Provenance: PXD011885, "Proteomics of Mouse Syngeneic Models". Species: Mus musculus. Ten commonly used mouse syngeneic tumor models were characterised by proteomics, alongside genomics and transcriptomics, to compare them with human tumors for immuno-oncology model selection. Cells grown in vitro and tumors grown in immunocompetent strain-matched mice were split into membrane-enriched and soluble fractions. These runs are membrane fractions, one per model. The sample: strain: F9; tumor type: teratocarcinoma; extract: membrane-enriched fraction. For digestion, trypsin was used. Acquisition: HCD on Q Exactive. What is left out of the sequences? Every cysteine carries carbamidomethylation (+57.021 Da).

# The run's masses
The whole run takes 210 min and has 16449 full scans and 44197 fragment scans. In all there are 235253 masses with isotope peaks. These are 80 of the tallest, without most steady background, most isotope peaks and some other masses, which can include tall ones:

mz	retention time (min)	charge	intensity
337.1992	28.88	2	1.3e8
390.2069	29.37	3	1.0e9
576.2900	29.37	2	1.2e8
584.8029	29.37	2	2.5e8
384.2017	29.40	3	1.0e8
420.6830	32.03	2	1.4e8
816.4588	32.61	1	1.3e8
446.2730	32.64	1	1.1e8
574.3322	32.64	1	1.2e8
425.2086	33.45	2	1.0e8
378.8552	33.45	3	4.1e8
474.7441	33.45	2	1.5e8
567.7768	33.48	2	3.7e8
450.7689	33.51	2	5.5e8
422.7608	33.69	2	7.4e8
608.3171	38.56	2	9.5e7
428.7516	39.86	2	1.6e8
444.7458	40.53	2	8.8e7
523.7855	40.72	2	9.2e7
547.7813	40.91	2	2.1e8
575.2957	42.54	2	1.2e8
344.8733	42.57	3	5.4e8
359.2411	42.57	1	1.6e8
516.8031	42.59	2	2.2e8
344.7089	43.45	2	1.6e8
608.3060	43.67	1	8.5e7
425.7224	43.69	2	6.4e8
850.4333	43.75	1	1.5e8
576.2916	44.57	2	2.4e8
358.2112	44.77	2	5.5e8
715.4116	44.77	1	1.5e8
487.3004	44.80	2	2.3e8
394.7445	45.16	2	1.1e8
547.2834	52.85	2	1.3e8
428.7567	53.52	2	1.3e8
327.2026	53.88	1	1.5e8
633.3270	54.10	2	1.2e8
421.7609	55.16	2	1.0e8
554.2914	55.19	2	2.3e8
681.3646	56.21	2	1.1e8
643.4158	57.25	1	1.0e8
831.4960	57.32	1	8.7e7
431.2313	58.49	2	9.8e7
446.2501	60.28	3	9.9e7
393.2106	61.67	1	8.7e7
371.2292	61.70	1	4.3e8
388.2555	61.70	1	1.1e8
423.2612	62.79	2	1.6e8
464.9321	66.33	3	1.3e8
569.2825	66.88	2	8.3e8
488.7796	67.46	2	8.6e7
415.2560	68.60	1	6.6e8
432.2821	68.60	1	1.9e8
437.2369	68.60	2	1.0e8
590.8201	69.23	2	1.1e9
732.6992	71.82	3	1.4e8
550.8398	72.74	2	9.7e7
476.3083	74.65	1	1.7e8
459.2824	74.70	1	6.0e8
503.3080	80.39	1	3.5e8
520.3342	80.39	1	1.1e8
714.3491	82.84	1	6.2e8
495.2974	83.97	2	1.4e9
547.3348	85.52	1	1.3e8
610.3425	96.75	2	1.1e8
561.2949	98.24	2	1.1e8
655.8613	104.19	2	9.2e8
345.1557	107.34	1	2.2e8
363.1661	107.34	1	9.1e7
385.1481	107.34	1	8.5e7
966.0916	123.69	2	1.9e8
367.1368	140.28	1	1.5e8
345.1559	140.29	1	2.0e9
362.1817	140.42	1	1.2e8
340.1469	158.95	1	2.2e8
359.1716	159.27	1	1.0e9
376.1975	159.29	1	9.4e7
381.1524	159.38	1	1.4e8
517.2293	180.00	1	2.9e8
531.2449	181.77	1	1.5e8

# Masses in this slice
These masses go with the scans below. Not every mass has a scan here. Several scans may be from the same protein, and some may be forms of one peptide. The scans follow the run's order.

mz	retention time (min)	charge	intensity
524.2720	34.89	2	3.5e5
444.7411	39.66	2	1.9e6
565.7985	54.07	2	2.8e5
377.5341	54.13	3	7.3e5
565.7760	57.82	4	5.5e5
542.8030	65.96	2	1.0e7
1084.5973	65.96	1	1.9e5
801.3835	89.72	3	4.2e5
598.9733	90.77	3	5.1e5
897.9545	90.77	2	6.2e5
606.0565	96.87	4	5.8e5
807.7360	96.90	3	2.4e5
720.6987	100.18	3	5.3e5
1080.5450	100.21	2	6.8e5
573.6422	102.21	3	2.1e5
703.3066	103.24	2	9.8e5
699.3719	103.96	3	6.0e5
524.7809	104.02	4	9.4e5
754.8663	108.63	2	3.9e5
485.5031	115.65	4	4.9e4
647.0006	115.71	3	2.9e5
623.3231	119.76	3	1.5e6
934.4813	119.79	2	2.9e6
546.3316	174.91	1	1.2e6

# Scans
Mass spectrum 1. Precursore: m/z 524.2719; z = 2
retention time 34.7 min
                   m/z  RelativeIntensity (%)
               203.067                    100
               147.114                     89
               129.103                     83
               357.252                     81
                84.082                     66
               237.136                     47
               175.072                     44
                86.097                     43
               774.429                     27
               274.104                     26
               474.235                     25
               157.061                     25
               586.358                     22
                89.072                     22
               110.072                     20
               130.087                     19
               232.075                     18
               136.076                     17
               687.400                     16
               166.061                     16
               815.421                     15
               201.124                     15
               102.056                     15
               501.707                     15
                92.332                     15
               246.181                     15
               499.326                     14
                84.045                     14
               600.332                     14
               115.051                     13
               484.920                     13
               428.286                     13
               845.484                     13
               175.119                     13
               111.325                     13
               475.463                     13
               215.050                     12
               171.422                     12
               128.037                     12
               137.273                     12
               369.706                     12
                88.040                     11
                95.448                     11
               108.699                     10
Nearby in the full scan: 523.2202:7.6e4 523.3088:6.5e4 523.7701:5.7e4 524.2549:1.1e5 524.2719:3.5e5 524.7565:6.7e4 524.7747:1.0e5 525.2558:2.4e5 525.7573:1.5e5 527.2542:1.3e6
Labelled peaks: 84.082 (imm(K-NH3)), 86.097 (imm(L/I)), 88.040 (imm(D)), 129.103 (y1-H2O), 130.087 (y1-NH3), 147.114 (y1), 175.072 (a2), 203.067 (b2), 274.104 (b3), 357.252 (y3), 428.286 (y4), 499.326 (y5), 586.358 (y6), 687.400 (y7), 774.429 (y8), 845.484 (y9)
Best match: SDASTSAAPLK
Confidence: secure
Alternative assignments: none close
From: Peroxisome assembly protein 26 (Pex26, Q8BGI5)

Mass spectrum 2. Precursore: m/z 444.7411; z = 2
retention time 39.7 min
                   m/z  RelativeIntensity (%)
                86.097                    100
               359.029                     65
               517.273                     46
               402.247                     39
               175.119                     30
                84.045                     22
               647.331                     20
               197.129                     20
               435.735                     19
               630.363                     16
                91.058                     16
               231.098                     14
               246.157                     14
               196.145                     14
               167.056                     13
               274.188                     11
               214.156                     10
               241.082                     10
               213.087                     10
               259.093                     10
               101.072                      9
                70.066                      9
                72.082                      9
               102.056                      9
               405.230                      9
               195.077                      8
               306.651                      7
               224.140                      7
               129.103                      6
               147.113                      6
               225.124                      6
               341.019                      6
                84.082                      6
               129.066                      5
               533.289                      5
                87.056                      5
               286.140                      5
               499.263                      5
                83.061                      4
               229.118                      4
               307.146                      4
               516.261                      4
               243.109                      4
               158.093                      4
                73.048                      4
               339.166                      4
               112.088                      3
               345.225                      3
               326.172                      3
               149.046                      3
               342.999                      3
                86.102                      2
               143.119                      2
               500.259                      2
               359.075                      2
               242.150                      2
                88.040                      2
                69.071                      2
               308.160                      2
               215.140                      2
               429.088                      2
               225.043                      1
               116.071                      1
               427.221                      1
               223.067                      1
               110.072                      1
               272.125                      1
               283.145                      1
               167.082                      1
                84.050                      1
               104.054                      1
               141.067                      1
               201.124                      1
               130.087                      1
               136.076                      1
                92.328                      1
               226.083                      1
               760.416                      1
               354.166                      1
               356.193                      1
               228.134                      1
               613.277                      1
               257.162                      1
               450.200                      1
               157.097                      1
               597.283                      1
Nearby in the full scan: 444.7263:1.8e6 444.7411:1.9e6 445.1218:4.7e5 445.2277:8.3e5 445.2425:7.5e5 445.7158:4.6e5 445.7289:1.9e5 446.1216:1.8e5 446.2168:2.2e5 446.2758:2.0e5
Labelled peaks: 72.082 (imm(V)), 84.045 (imm(Q-NH3)), 86.097 (imm(L/I)), 87.056 (imm(N)), 101.072 (a1), 104.054 (imm(M)), 112.088 (imm(R-NH3)), 158.093 (y1-NH3), 175.119 (y1), 214.156 (a2), 224.140 (b2-H2O), 225.124 (b2-NH3), 242.150 (b2), 257.162 (y2-NH3), 274.188 (y2), 339.166 (b3-NH3), 356.193 (b3), 405.230 (y3), 435.735 (prec-H2O 2+), 516.261 (y4-NH3), 533.289 (y4), 597.283 (b5-H2O), 647.331 (y5), 760.416 (y6)
Best match: QLNQMVR
Confidence: secure
Alternative assignments: none close
From: Transferrin receptor protein 1 (Tfrc, Q62351)

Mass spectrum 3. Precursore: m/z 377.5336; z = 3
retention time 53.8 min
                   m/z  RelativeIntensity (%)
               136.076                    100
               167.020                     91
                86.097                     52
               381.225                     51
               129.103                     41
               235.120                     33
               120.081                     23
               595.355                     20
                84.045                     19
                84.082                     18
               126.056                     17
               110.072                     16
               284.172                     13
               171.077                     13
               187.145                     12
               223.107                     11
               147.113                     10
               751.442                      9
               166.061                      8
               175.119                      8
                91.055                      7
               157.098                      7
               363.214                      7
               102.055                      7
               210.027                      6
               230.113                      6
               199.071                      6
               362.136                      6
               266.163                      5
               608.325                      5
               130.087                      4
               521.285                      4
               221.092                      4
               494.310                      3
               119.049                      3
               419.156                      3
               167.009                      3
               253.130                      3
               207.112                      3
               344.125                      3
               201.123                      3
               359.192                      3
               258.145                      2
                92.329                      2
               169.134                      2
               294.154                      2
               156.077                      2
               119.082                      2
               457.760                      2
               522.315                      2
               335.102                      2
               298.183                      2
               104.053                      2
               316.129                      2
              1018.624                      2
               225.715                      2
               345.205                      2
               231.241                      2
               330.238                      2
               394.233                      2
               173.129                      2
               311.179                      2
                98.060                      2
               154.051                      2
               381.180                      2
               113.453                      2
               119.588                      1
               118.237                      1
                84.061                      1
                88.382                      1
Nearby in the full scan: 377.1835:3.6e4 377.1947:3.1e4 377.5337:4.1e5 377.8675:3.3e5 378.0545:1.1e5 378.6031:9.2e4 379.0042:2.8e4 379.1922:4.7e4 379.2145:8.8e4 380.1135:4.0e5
Labelled peaks: 84.045 (imm(E-H2O)), 84.082 (imm(K-NH3)), 86.097 (imm(L/I)), 102.055 (a1), 110.072 (imm(H)), 129.103 (y1-H2O), 130.087 (y1-NH3), 136.076 (imm(Y)), 147.113 (y1), 157.098 (int GV), 173.129 (int VT-CO), 199.071 (b2-H2O), 201.123 (int VT), 221.092 (int YG), 235.120 (int PH), 258.145 (int GVT), 266.163 (y2-H2O), 284.172 (y2), 298.183 (y5 2+), 362.136 (b3-H2O), 363.214 (y3-H2O), 381.225 (y3), 419.156 (b4-H2O), 457.760 (y8 2+), 494.310 (y4), 595.355 (y5), 751.442 (y7)
Best match: ESYGVTLPHK
Confidence: secure
Alternative assignments: none close
From: OCIA domain-containing protein 1 (Ociad1, Q9CRD0)

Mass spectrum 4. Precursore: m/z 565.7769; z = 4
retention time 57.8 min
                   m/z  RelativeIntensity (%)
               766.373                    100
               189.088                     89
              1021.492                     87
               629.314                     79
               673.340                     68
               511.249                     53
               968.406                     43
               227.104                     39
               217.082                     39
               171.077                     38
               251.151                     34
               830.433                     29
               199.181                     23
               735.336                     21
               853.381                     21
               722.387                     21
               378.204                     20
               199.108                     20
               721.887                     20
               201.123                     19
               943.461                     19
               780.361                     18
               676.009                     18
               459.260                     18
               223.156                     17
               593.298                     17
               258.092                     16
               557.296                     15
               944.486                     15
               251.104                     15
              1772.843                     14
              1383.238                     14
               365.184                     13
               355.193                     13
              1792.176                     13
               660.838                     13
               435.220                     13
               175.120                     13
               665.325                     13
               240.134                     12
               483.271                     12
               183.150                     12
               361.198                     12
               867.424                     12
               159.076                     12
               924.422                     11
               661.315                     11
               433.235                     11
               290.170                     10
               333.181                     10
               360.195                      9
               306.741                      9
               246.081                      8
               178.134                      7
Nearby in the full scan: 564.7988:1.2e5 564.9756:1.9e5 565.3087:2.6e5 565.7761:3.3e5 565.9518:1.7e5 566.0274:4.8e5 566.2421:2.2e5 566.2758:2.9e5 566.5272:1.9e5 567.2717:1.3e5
Labelled peaks: 159.076 (int GT), 189.088 (a2), 199.108 (int TP), 201.123 (int SI), 217.082 (b2), 227.104 (int PE), 258.092 (int PC), 511.249 (y9 2+), 629.314 (y16 3+), 661.315 (y11 2+), 665.325 (y6), 766.373 (y13 2+), 830.433 (y14 2+), 924.422 (y8), 943.461 (y16 2+), 1021.492 (y9)
Best match: SEGTPEKPLYHPCVCTGSIK
Confidence: probable
Alternative assignments: none close
From: E3 ubiquitin-protein ligase MARCHF6 (Marchf6, Q6ZQ89)
Likely interfering peptide: YDEMVESMK, 2+, precursor 566.24. Ions: 365.184 (y3), 593.298 (y5), 853.381 (y7), 968.406 (y8)

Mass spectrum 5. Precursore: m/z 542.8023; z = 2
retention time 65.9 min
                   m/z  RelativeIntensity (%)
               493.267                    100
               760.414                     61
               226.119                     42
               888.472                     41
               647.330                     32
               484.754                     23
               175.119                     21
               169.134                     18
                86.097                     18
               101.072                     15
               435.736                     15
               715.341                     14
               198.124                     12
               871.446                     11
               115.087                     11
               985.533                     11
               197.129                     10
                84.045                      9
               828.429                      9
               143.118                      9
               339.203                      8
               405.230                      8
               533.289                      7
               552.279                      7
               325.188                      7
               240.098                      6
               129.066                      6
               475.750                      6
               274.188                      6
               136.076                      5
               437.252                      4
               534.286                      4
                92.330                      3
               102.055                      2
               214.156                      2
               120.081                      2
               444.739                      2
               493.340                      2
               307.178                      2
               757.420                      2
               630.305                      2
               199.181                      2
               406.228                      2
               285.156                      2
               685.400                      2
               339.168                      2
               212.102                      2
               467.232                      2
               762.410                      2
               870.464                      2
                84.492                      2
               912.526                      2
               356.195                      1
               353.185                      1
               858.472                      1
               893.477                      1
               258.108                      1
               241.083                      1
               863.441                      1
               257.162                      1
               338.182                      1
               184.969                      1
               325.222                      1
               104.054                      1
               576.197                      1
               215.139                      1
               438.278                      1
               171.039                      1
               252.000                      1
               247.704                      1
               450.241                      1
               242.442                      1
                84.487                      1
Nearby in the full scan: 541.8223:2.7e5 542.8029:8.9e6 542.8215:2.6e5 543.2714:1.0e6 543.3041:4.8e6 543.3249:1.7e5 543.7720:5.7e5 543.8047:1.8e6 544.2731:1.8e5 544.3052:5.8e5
Against scan 2, this peptide measures about 196.12 Da heavier. Shared peaks include scan 2's y1, y2, y3, y4, y5 and y6.
Labelled peaks: 84.045 (imm(Q-NH3)), 86.097 (imm(L/I)), 101.072 (imm(Q)), 104.054 (imm(M)), 169.134 (a2), 175.119 (y1), 197.129 (b2), 198.124 (int PQ-CO), 226.119 (int PQ), 257.162 (y2-NH3), 274.188 (y2), 307.178 (b3-H2O), 325.188 (b3), 339.203 (int PQL), 356.195 (int QLN), 405.230 (y3), 444.739 (y7 2+), 484.754 (y8-NH3 2+), 493.267 (y8 2+), 533.289 (y4), 534.286 (prec-NH3 2+), 630.305 (y5-NH3), 647.330 (y5), 760.414 (y6), 871.446 (y7-NH3), 888.472 (y7), 985.533 (y8)
Best match: VPQLNQMVR
Confidence: secure
Alternative assignments: none close
From: Transferrin receptor protein 1 (Tfrc, Q62351)

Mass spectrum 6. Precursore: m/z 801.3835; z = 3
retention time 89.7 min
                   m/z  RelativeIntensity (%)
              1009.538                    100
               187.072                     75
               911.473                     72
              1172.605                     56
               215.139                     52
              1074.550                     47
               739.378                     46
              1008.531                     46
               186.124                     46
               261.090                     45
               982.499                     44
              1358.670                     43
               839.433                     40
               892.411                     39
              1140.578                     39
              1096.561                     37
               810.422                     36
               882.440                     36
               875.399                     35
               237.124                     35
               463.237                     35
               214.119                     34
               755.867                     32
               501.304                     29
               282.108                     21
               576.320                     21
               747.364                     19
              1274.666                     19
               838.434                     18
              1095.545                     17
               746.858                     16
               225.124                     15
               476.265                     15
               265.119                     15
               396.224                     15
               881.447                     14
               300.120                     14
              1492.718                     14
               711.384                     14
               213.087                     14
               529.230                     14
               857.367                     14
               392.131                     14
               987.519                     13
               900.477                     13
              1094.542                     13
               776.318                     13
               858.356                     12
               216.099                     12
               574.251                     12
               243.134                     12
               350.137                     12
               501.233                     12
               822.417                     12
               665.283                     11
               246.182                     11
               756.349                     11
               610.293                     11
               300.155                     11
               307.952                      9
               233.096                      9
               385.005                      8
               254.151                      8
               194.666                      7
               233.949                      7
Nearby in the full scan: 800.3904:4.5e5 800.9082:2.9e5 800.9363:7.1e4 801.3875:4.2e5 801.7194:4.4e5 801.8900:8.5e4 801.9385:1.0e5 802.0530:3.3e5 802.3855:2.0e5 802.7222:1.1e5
Labelled peaks: 216.099 (int SAG), 237.124 (a2), 246.182 (y2), 265.119 (b2), 282.108 (int PDS-H2O), 300.120 (int PDS), 396.224 (int AQVP), 463.237 (y4), 529.230 (int PDSAGT), 576.320 (y5), 665.283 (b6), 739.378 (y6), 746.858 (y15-H2O 2+), 747.364 (y15-NH3 2+), 755.867 (y15 2+), 776.318 (b7-NH3), 810.422 (y7), 875.399 (b8-NH3), 892.411 (b8), 911.473 (y8), 982.499 (y9), 1140.578 (y11), 1492.718 (y15-H2O)
Best match: TYNTNAQVPDSAGTATAYLCGVK
Confidence: secure
Alternative assignments: none close
From: Alkaline phosphatase, tissue-nonspecific isozyme (Alpl, P09242)

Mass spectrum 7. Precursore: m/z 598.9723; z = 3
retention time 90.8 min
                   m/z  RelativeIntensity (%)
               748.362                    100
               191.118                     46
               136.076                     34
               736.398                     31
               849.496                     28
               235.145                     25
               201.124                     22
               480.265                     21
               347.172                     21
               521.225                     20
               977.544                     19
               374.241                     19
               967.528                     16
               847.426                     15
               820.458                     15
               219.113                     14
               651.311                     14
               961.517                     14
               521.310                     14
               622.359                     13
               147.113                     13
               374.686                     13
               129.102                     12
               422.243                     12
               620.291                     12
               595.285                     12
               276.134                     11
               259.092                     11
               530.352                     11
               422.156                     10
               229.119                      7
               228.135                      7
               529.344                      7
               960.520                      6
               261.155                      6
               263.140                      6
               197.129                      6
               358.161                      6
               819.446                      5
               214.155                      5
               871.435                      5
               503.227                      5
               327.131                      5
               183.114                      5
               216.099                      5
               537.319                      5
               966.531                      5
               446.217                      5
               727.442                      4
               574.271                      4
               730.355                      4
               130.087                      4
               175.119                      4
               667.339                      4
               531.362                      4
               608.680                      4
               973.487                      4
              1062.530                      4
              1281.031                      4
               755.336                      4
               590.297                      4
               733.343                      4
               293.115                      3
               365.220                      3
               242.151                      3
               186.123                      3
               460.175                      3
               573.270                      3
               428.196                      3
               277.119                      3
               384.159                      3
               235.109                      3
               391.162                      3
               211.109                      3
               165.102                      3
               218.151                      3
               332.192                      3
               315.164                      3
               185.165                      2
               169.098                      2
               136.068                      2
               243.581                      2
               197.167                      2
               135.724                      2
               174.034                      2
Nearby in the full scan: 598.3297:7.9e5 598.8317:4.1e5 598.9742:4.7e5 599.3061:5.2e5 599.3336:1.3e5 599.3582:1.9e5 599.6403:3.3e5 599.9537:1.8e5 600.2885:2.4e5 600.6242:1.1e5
Labelled peaks: 129.102 (y1-H2O), 130.087 (y1-NH3), 136.076 (imm(Y)), 147.113 (y1), 183.114 (y3 2+), 201.124 (y2-NH3), 218.151 (y2), 235.145 (a2), 263.140 (b2), 276.134 (int GFA), 327.131 (int PND), 358.161 (int EEV), 365.220 (y3), 374.686 (y7 2+), 391.162 (int DGFA), 422.156 (int YEE), 422.243 (y4), 521.225 (b4), 620.291 (b5), 651.311 (y6), 730.355 (y7-H2O), 748.362 (y7), 847.426 (b7), 1062.530 (y10)
Best match: VYEEVLNVTPNDGFAK
Confidence: secure
Alternative assignments: none close
From: Aspartyl/asparaginyl beta-hydroxylase (Asph, Q8BSY0)

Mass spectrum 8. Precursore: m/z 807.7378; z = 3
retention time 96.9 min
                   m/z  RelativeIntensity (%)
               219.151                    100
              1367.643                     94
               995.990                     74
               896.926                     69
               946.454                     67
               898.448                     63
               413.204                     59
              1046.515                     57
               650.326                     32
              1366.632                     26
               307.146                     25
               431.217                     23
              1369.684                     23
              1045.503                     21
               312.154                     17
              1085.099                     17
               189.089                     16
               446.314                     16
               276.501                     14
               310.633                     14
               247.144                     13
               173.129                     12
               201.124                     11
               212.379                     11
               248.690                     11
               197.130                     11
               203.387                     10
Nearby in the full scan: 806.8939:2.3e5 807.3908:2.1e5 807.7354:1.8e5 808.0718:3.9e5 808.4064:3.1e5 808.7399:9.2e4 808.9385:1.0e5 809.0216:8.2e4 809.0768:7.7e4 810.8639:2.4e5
Labelled peaks: 173.129 (int TV-CO), 189.089 (a2), 201.124 (int TV), 219.151 (int VF-CO), 247.144 (int VF), 312.154 (b3-H2O), 413.204 (b4-H2O), 431.217 (b4), 650.326 (y6), 896.926 (y16 2+), 898.448 (y8), 946.454 (y17 2+), 995.990 (y18 2+), 1045.503 (y9), 1046.515 (y19 2+)
Best match: DTLTVVTADHSHVFTFGGYTPR
Confidence: probable
Alternative assignments: none close
From: Alkaline phosphatase, tissue-nonspecific isozyme (Alpl, P09242)

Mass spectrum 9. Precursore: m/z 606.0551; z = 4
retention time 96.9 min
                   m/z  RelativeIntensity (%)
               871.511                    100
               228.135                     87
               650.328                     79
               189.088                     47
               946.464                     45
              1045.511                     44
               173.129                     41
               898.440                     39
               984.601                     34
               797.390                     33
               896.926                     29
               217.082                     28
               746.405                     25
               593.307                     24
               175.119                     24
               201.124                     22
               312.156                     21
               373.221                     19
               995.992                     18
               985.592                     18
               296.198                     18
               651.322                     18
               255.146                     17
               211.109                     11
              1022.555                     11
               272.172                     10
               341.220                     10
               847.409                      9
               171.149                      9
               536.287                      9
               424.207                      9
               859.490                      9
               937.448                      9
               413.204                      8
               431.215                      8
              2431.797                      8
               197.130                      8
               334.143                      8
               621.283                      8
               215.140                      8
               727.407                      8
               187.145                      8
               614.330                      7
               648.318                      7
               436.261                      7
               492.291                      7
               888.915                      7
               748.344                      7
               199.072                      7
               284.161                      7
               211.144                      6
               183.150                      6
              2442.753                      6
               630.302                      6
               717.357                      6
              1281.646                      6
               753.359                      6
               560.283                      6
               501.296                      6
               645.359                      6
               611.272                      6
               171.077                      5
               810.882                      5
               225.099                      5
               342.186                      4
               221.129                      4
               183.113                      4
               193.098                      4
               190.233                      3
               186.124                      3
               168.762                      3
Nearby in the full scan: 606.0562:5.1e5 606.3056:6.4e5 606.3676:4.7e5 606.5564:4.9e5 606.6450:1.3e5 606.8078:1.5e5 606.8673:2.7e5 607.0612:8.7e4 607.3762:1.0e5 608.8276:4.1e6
Same neutral mass as scan 8, at another charge and at about the same time. Recurring here: scan 8's b4, y6, y8, y9, y16 2+, y17 2+ and y18 2+.
Labelled peaks: 173.129 (int TV-CO), 175.119 (y1), 183.113 (int TV-H2O), 187.145 (int TL-CO), 189.088 (a2), 197.130 (int TL-H2O), 199.072 (b2-H2O), 201.124 (int TV), 215.140 (int TL), 217.082 (b2), 225.099 (int HS), 255.146 (y2-NH3), 272.172 (y2), 312.156 (b3-H2O), 373.221 (y3), 413.204 (b4-H2O), 431.215 (b4), 536.287 (y4), 593.307 (y5), 630.302 (b12-H2O 2+), 650.328 (y6), 717.357 (b20 3+), 753.359 (y13 2+), 797.390 (y7), 810.882 (y14 2+), 896.926 (y16 2+), 898.440 (y8), 937.448 (y17-H2O 2+), 946.464 (y17 2+), 995.992 (y18 2+), 1045.511 (y9), 1281.646 (y11)
Best match: DTLTVVTADHSHVFTFGGYTPR
Confidence: secure
Alternative assignments: none close
From: Alkaline phosphatase, tissue-nonspecific isozyme (Alpl, P09242)

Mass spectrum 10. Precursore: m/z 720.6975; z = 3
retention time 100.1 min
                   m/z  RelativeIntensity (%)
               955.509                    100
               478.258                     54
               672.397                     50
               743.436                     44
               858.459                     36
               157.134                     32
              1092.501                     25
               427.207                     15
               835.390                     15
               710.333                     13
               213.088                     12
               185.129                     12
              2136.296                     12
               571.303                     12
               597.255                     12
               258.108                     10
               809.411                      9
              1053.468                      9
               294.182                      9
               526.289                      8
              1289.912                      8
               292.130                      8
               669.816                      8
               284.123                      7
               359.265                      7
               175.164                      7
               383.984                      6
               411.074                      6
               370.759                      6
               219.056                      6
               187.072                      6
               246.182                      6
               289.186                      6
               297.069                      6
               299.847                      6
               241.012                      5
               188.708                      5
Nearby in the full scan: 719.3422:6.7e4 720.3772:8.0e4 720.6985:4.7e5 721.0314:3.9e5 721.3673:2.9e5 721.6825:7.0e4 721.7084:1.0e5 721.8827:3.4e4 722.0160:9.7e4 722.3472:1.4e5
Labelled peaks: 157.134 (a2), 185.129 (b2), 187.072 (int AD), 213.088 (int PD), 246.182 (y2), 258.108 (int QE), 284.123 (int PDA), 292.130 (int YQ), 359.265 (y3), 478.258 (y9 2+), 526.289 (y10-NH3 2+), 597.255 (int PDAPTD), 672.397 (y6), 743.436 (y7), 835.390 (b7), 858.459 (y8), 955.509 (y9), 1092.501 (b10)
Best match: AIETYQEAADLPDAPTDLVK
Confidence: probable
Alternative assignments: none close
From: Aspartyl/asparaginyl beta-hydroxylase (Asph, Q8BSY0)

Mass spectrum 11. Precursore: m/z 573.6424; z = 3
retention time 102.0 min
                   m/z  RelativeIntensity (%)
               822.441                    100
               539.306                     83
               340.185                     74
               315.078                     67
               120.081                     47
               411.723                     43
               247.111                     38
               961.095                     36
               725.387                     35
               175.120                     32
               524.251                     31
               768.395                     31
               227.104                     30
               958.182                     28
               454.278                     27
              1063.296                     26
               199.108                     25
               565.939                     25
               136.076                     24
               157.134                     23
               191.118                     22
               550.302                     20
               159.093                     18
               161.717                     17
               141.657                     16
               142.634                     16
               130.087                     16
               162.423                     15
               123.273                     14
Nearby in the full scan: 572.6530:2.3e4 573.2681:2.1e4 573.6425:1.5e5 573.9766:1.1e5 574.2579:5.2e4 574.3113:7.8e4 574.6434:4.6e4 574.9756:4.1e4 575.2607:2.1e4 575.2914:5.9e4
Labelled peaks: 157.134 (a2), 159.093 (imm(W)), 175.120 (y1), 411.723 (y6 2+), 539.306 (y4), 725.387 (y5), 822.441 (y6)
Best match: LAPELLMEPWQVHR
Confidence: probable
Alternative assignments: none close
From: Rhomboid domain-containing protein 3 (Rhbdd3, Q8BP97)

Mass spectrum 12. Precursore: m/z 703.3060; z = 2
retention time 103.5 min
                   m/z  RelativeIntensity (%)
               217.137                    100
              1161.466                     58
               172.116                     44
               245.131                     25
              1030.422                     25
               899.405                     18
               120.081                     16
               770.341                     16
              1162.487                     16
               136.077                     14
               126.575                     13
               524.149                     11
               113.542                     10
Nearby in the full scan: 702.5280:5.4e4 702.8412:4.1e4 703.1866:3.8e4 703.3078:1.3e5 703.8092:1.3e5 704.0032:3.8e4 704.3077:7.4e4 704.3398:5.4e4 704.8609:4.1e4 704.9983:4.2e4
Labelled peaks: 217.137 (a2), 245.131 (b2), 1161.466 (y9)
Best match: LMEDQQHM[Oxidation]AMR
Confidence: outside chance
Alternative assignments: LMEDQQHMAM[Oxidation]R, outside chance
Localization is not certain.
From: MHC class II regulatory factor RFX1 (Rfx1, P48377), if the peptide is right

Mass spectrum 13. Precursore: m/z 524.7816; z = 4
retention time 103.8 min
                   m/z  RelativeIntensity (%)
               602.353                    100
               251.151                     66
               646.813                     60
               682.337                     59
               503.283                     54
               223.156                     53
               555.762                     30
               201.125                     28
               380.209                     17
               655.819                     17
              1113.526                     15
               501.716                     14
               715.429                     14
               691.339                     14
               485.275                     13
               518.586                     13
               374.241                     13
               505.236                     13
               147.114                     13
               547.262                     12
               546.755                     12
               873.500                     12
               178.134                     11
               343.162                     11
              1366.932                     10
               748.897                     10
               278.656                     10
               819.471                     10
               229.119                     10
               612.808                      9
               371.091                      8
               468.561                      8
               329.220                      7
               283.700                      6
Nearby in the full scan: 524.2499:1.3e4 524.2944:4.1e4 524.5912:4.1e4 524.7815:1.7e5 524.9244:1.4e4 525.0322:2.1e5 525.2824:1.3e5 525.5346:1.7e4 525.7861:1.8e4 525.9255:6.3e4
Labelled peaks: 147.114 (y1), 201.125 (int LS), 223.156 (a2), 229.119 (int VE), 251.151 (b2), 343.162 (int VEN), 374.241 (y3), 380.209 (b3-H2O), 485.275 (y4-H2O), 503.283 (y4), 505.236 (b9 2+), 546.755 (b10-H2O 2+), 547.262 (b10-H2O 2+ isotope), 555.762 (b10 2+), 602.353 (y5), 646.813 (b12-H2O 2+), 655.819 (b12 2+), 682.337 (b13-H2O 2+), 691.339 (b13 2+), 715.429 (y6), 873.500 (y8)
Best match: HIFWGSGSHTLSALVENLK
Confidence: secure
Alternative assignments: none close
From: Transferrin receptor protein 1 (Tfrc, Q62351)

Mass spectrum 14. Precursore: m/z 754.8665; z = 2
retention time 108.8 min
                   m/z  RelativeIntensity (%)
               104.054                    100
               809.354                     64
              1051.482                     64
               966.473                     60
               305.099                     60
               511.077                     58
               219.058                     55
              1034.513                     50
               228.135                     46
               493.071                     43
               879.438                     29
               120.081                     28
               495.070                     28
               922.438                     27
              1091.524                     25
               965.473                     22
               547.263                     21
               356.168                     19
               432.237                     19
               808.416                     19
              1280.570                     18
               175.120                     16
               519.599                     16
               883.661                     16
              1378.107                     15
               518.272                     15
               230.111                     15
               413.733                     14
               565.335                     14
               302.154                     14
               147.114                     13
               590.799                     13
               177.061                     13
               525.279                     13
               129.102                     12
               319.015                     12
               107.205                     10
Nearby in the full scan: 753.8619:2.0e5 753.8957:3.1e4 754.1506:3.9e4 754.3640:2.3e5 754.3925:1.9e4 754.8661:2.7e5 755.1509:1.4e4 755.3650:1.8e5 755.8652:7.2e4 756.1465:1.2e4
Labelled peaks: 120.081 (imm(F)), 175.120 (y1), 228.135 (b2), 432.237 (y3), 547.263 (y4), 809.354 (y6), 922.438 (y7), 1051.482 (y8), 1280.570 (y10)
Best match: LNTQEIFDDWAR as its M+1 isotope
Confidence: probable
Alternative assignments: none close
From: Cytoplasmic dynein 1 heavy chain 1 (Dync1h1, Q9JHU4)

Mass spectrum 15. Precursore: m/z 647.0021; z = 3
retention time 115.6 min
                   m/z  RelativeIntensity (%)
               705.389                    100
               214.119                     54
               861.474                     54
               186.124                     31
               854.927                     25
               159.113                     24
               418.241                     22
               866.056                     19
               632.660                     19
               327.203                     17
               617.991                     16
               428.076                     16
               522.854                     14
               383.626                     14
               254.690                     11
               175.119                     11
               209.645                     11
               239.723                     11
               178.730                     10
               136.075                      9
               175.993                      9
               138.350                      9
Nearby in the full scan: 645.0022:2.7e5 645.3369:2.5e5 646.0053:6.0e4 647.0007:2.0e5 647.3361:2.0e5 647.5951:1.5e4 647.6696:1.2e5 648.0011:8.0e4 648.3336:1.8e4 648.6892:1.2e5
Labelled peaks: 175.119 (y1), 186.124 (a2), 214.119 (b2), 327.203 (b3), 418.241 (y4), 705.389 (y7), 854.927 (y17-NH3 2+), 861.474 (y9)
Best match: NVIMFLGDGMGVSTVTAAR
Confidence: probable
Alternative assignments: none close
From: Alkaline phosphatase, tissue-nonspecific isozyme (Alpl, P09242)

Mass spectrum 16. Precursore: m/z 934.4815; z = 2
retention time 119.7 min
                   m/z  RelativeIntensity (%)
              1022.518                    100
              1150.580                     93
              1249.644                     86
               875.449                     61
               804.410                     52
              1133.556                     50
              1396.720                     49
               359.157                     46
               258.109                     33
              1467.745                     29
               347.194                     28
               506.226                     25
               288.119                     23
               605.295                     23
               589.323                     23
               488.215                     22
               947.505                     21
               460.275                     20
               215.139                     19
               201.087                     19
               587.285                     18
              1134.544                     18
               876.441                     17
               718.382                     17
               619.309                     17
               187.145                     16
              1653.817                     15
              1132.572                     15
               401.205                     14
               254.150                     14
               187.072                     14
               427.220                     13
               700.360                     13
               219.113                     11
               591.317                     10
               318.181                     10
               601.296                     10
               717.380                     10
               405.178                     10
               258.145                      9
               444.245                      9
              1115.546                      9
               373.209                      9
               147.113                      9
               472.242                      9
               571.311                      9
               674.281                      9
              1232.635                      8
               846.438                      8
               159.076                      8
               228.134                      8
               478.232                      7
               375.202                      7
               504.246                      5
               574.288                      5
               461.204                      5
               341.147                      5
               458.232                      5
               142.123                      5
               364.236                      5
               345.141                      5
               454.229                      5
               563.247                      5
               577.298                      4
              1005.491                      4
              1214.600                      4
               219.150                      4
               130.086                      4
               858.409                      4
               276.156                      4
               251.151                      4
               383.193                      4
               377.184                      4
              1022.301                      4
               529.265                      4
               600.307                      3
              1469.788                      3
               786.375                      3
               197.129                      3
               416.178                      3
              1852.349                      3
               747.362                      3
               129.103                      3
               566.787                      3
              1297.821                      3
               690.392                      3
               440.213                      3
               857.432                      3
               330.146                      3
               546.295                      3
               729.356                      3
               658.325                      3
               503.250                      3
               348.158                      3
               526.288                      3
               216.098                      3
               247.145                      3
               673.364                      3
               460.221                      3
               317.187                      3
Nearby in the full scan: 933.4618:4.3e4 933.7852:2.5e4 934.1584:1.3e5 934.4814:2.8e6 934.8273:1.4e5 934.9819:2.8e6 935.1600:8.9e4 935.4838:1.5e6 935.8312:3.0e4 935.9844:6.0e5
Labelled peaks: 129.103 (y1-H2O), 130.086 (y1-NH3), 147.113 (y1), 159.076 (int TG), 187.072 (int GE), 187.145 (a2), 197.129 (b2-H2O), 201.087 (int EA), 215.139 (b2), 216.098 (int SQ), 219.113 (int AF), 219.150 (int FV-CO), 228.134 (int VQ), 247.145 (int FV), 254.150 (b3-H2O), 258.109 (int QE), 258.145 (y2-H2O), 276.156 (y2), 288.119 (int TGE), 318.181 (int AFV), 330.146 (int EAF-H2O), 345.141 (int SQE), 347.194 (y3), 348.158 (int EAF), 359.157 (int TGEA), 373.209 (a4), 375.202 (int FVQ), 383.193 (b4-H2O), 401.205 (b4), 405.178 (int GEAF), 416.178 (int ASQE), 444.245 (a5), 454.229 (b5-H2O), 460.275 (y4), 472.242 (b5), 503.250 (y9-NH3 2+), 566.787 (y10-H2O 2+), 571.311 (y5-H2O), 589.323 (y5), 591.317 (a6), 601.296 (b6-H2O), 619.309 (b6), 700.360 (b7-H2O), 717.380 (y6), 718.382 (b7), 804.410 (y7), 846.438 (b8), 857.432 (y8-H2O), 875.449 (y8), 1005.491 (y9-NH3), 1022.518 (y9), 1132.572 (y10-H2O), 1133.556 (b11-H2O), 1134.544 (b11-NH3), 1150.580 (y10), 1249.644 (y11), 1396.720 (y12), 1467.745 (y13), 1653.817 (y15)
Best match: ITGEAFVQFASQELAEK
Confidence: secure
Alternative assignments: none close
From: Heterogeneous nuclear ribonucleoprotein F (Hnrnpf, Q9Z2X1)

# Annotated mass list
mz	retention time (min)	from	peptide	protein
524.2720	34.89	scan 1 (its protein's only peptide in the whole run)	SDASTSAAPLK	Pex26 (rests on one peptide)
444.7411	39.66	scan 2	QLNQMVR	Tfrc
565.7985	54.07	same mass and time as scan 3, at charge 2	ESYGVTLPHK	Ociad1
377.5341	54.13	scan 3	ESYGVTLPHK	Ociad1
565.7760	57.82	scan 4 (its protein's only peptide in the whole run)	SEGTPEKPLYHPCVCTGSIK	Marchf6 (rests on one peptide)
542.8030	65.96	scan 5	VPQLNQMVR	Tfrc
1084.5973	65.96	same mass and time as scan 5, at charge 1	VPQLNQMVR	Tfrc
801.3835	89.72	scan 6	TYNTNAQVPDSAGTATAYLCGVK	Alpl
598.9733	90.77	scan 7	VYEEVLNVTPNDGFAK	Asph
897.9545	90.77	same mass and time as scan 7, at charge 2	VYEEVLNVTPNDGFAK	Asph
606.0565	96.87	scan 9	DTLTVVTADHSHVFTFGGYTPR	Alpl
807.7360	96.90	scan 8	DTLTVVTADHSHVFTFGGYTPR	Alpl
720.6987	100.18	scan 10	AIETYQEAADLPDAPTDLVK	Asph
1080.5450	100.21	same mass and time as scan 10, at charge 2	AIETYQEAADLPDAPTDLVK	Asph
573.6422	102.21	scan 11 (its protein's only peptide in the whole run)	LAPELLMEPWQVHR	Rhbdd3 (rests on one peptide)
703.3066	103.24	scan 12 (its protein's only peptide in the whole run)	LMEDQQHM[Oxidation]AMR (only a guess)	Rfx1, if the peptide is right (rests on one peptide)
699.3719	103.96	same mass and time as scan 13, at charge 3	HIFWGSGSHTLSALVENLK	Tfrc
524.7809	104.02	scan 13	HIFWGSGSHTLSALVENLK	Tfrc
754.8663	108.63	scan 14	LNTQEIFDDWAR as its M+1 isotope	Dync1h1
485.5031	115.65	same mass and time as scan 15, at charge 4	NVIMFLGDGMGVSTVTAAR	Alpl
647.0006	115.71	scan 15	NVIMFLGDGMGVSTVTAAR	Alpl
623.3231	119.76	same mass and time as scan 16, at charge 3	ITGEAFVQFASQELAEK	Hnrnpf
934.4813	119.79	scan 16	ITGEAFVQFASQELAEK	Hnrnpf
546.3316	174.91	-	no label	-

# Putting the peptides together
- Scans 2, 5 and 13: 3 peptides of Transferrin receptor protein 1 (Tfrc, Q62351). These scans cover residues 583-591 and 702-720 of its 763 residues.
- Scans 6, 8, 9 and 15: 3 peptides of Alkaline phosphatase, tissue-nonspecific isozyme (Alpl, P09242). These scans cover residues 53-71, 100-122 and 370-391 of its 524 residues.
- Scans 7 and 10: 2 peptides of Aspartyl/asparaginyl beta-hydroxylase (Asph, Q8BSY0). These scans cover residues 384-403 and 459-474 of its 741 residues.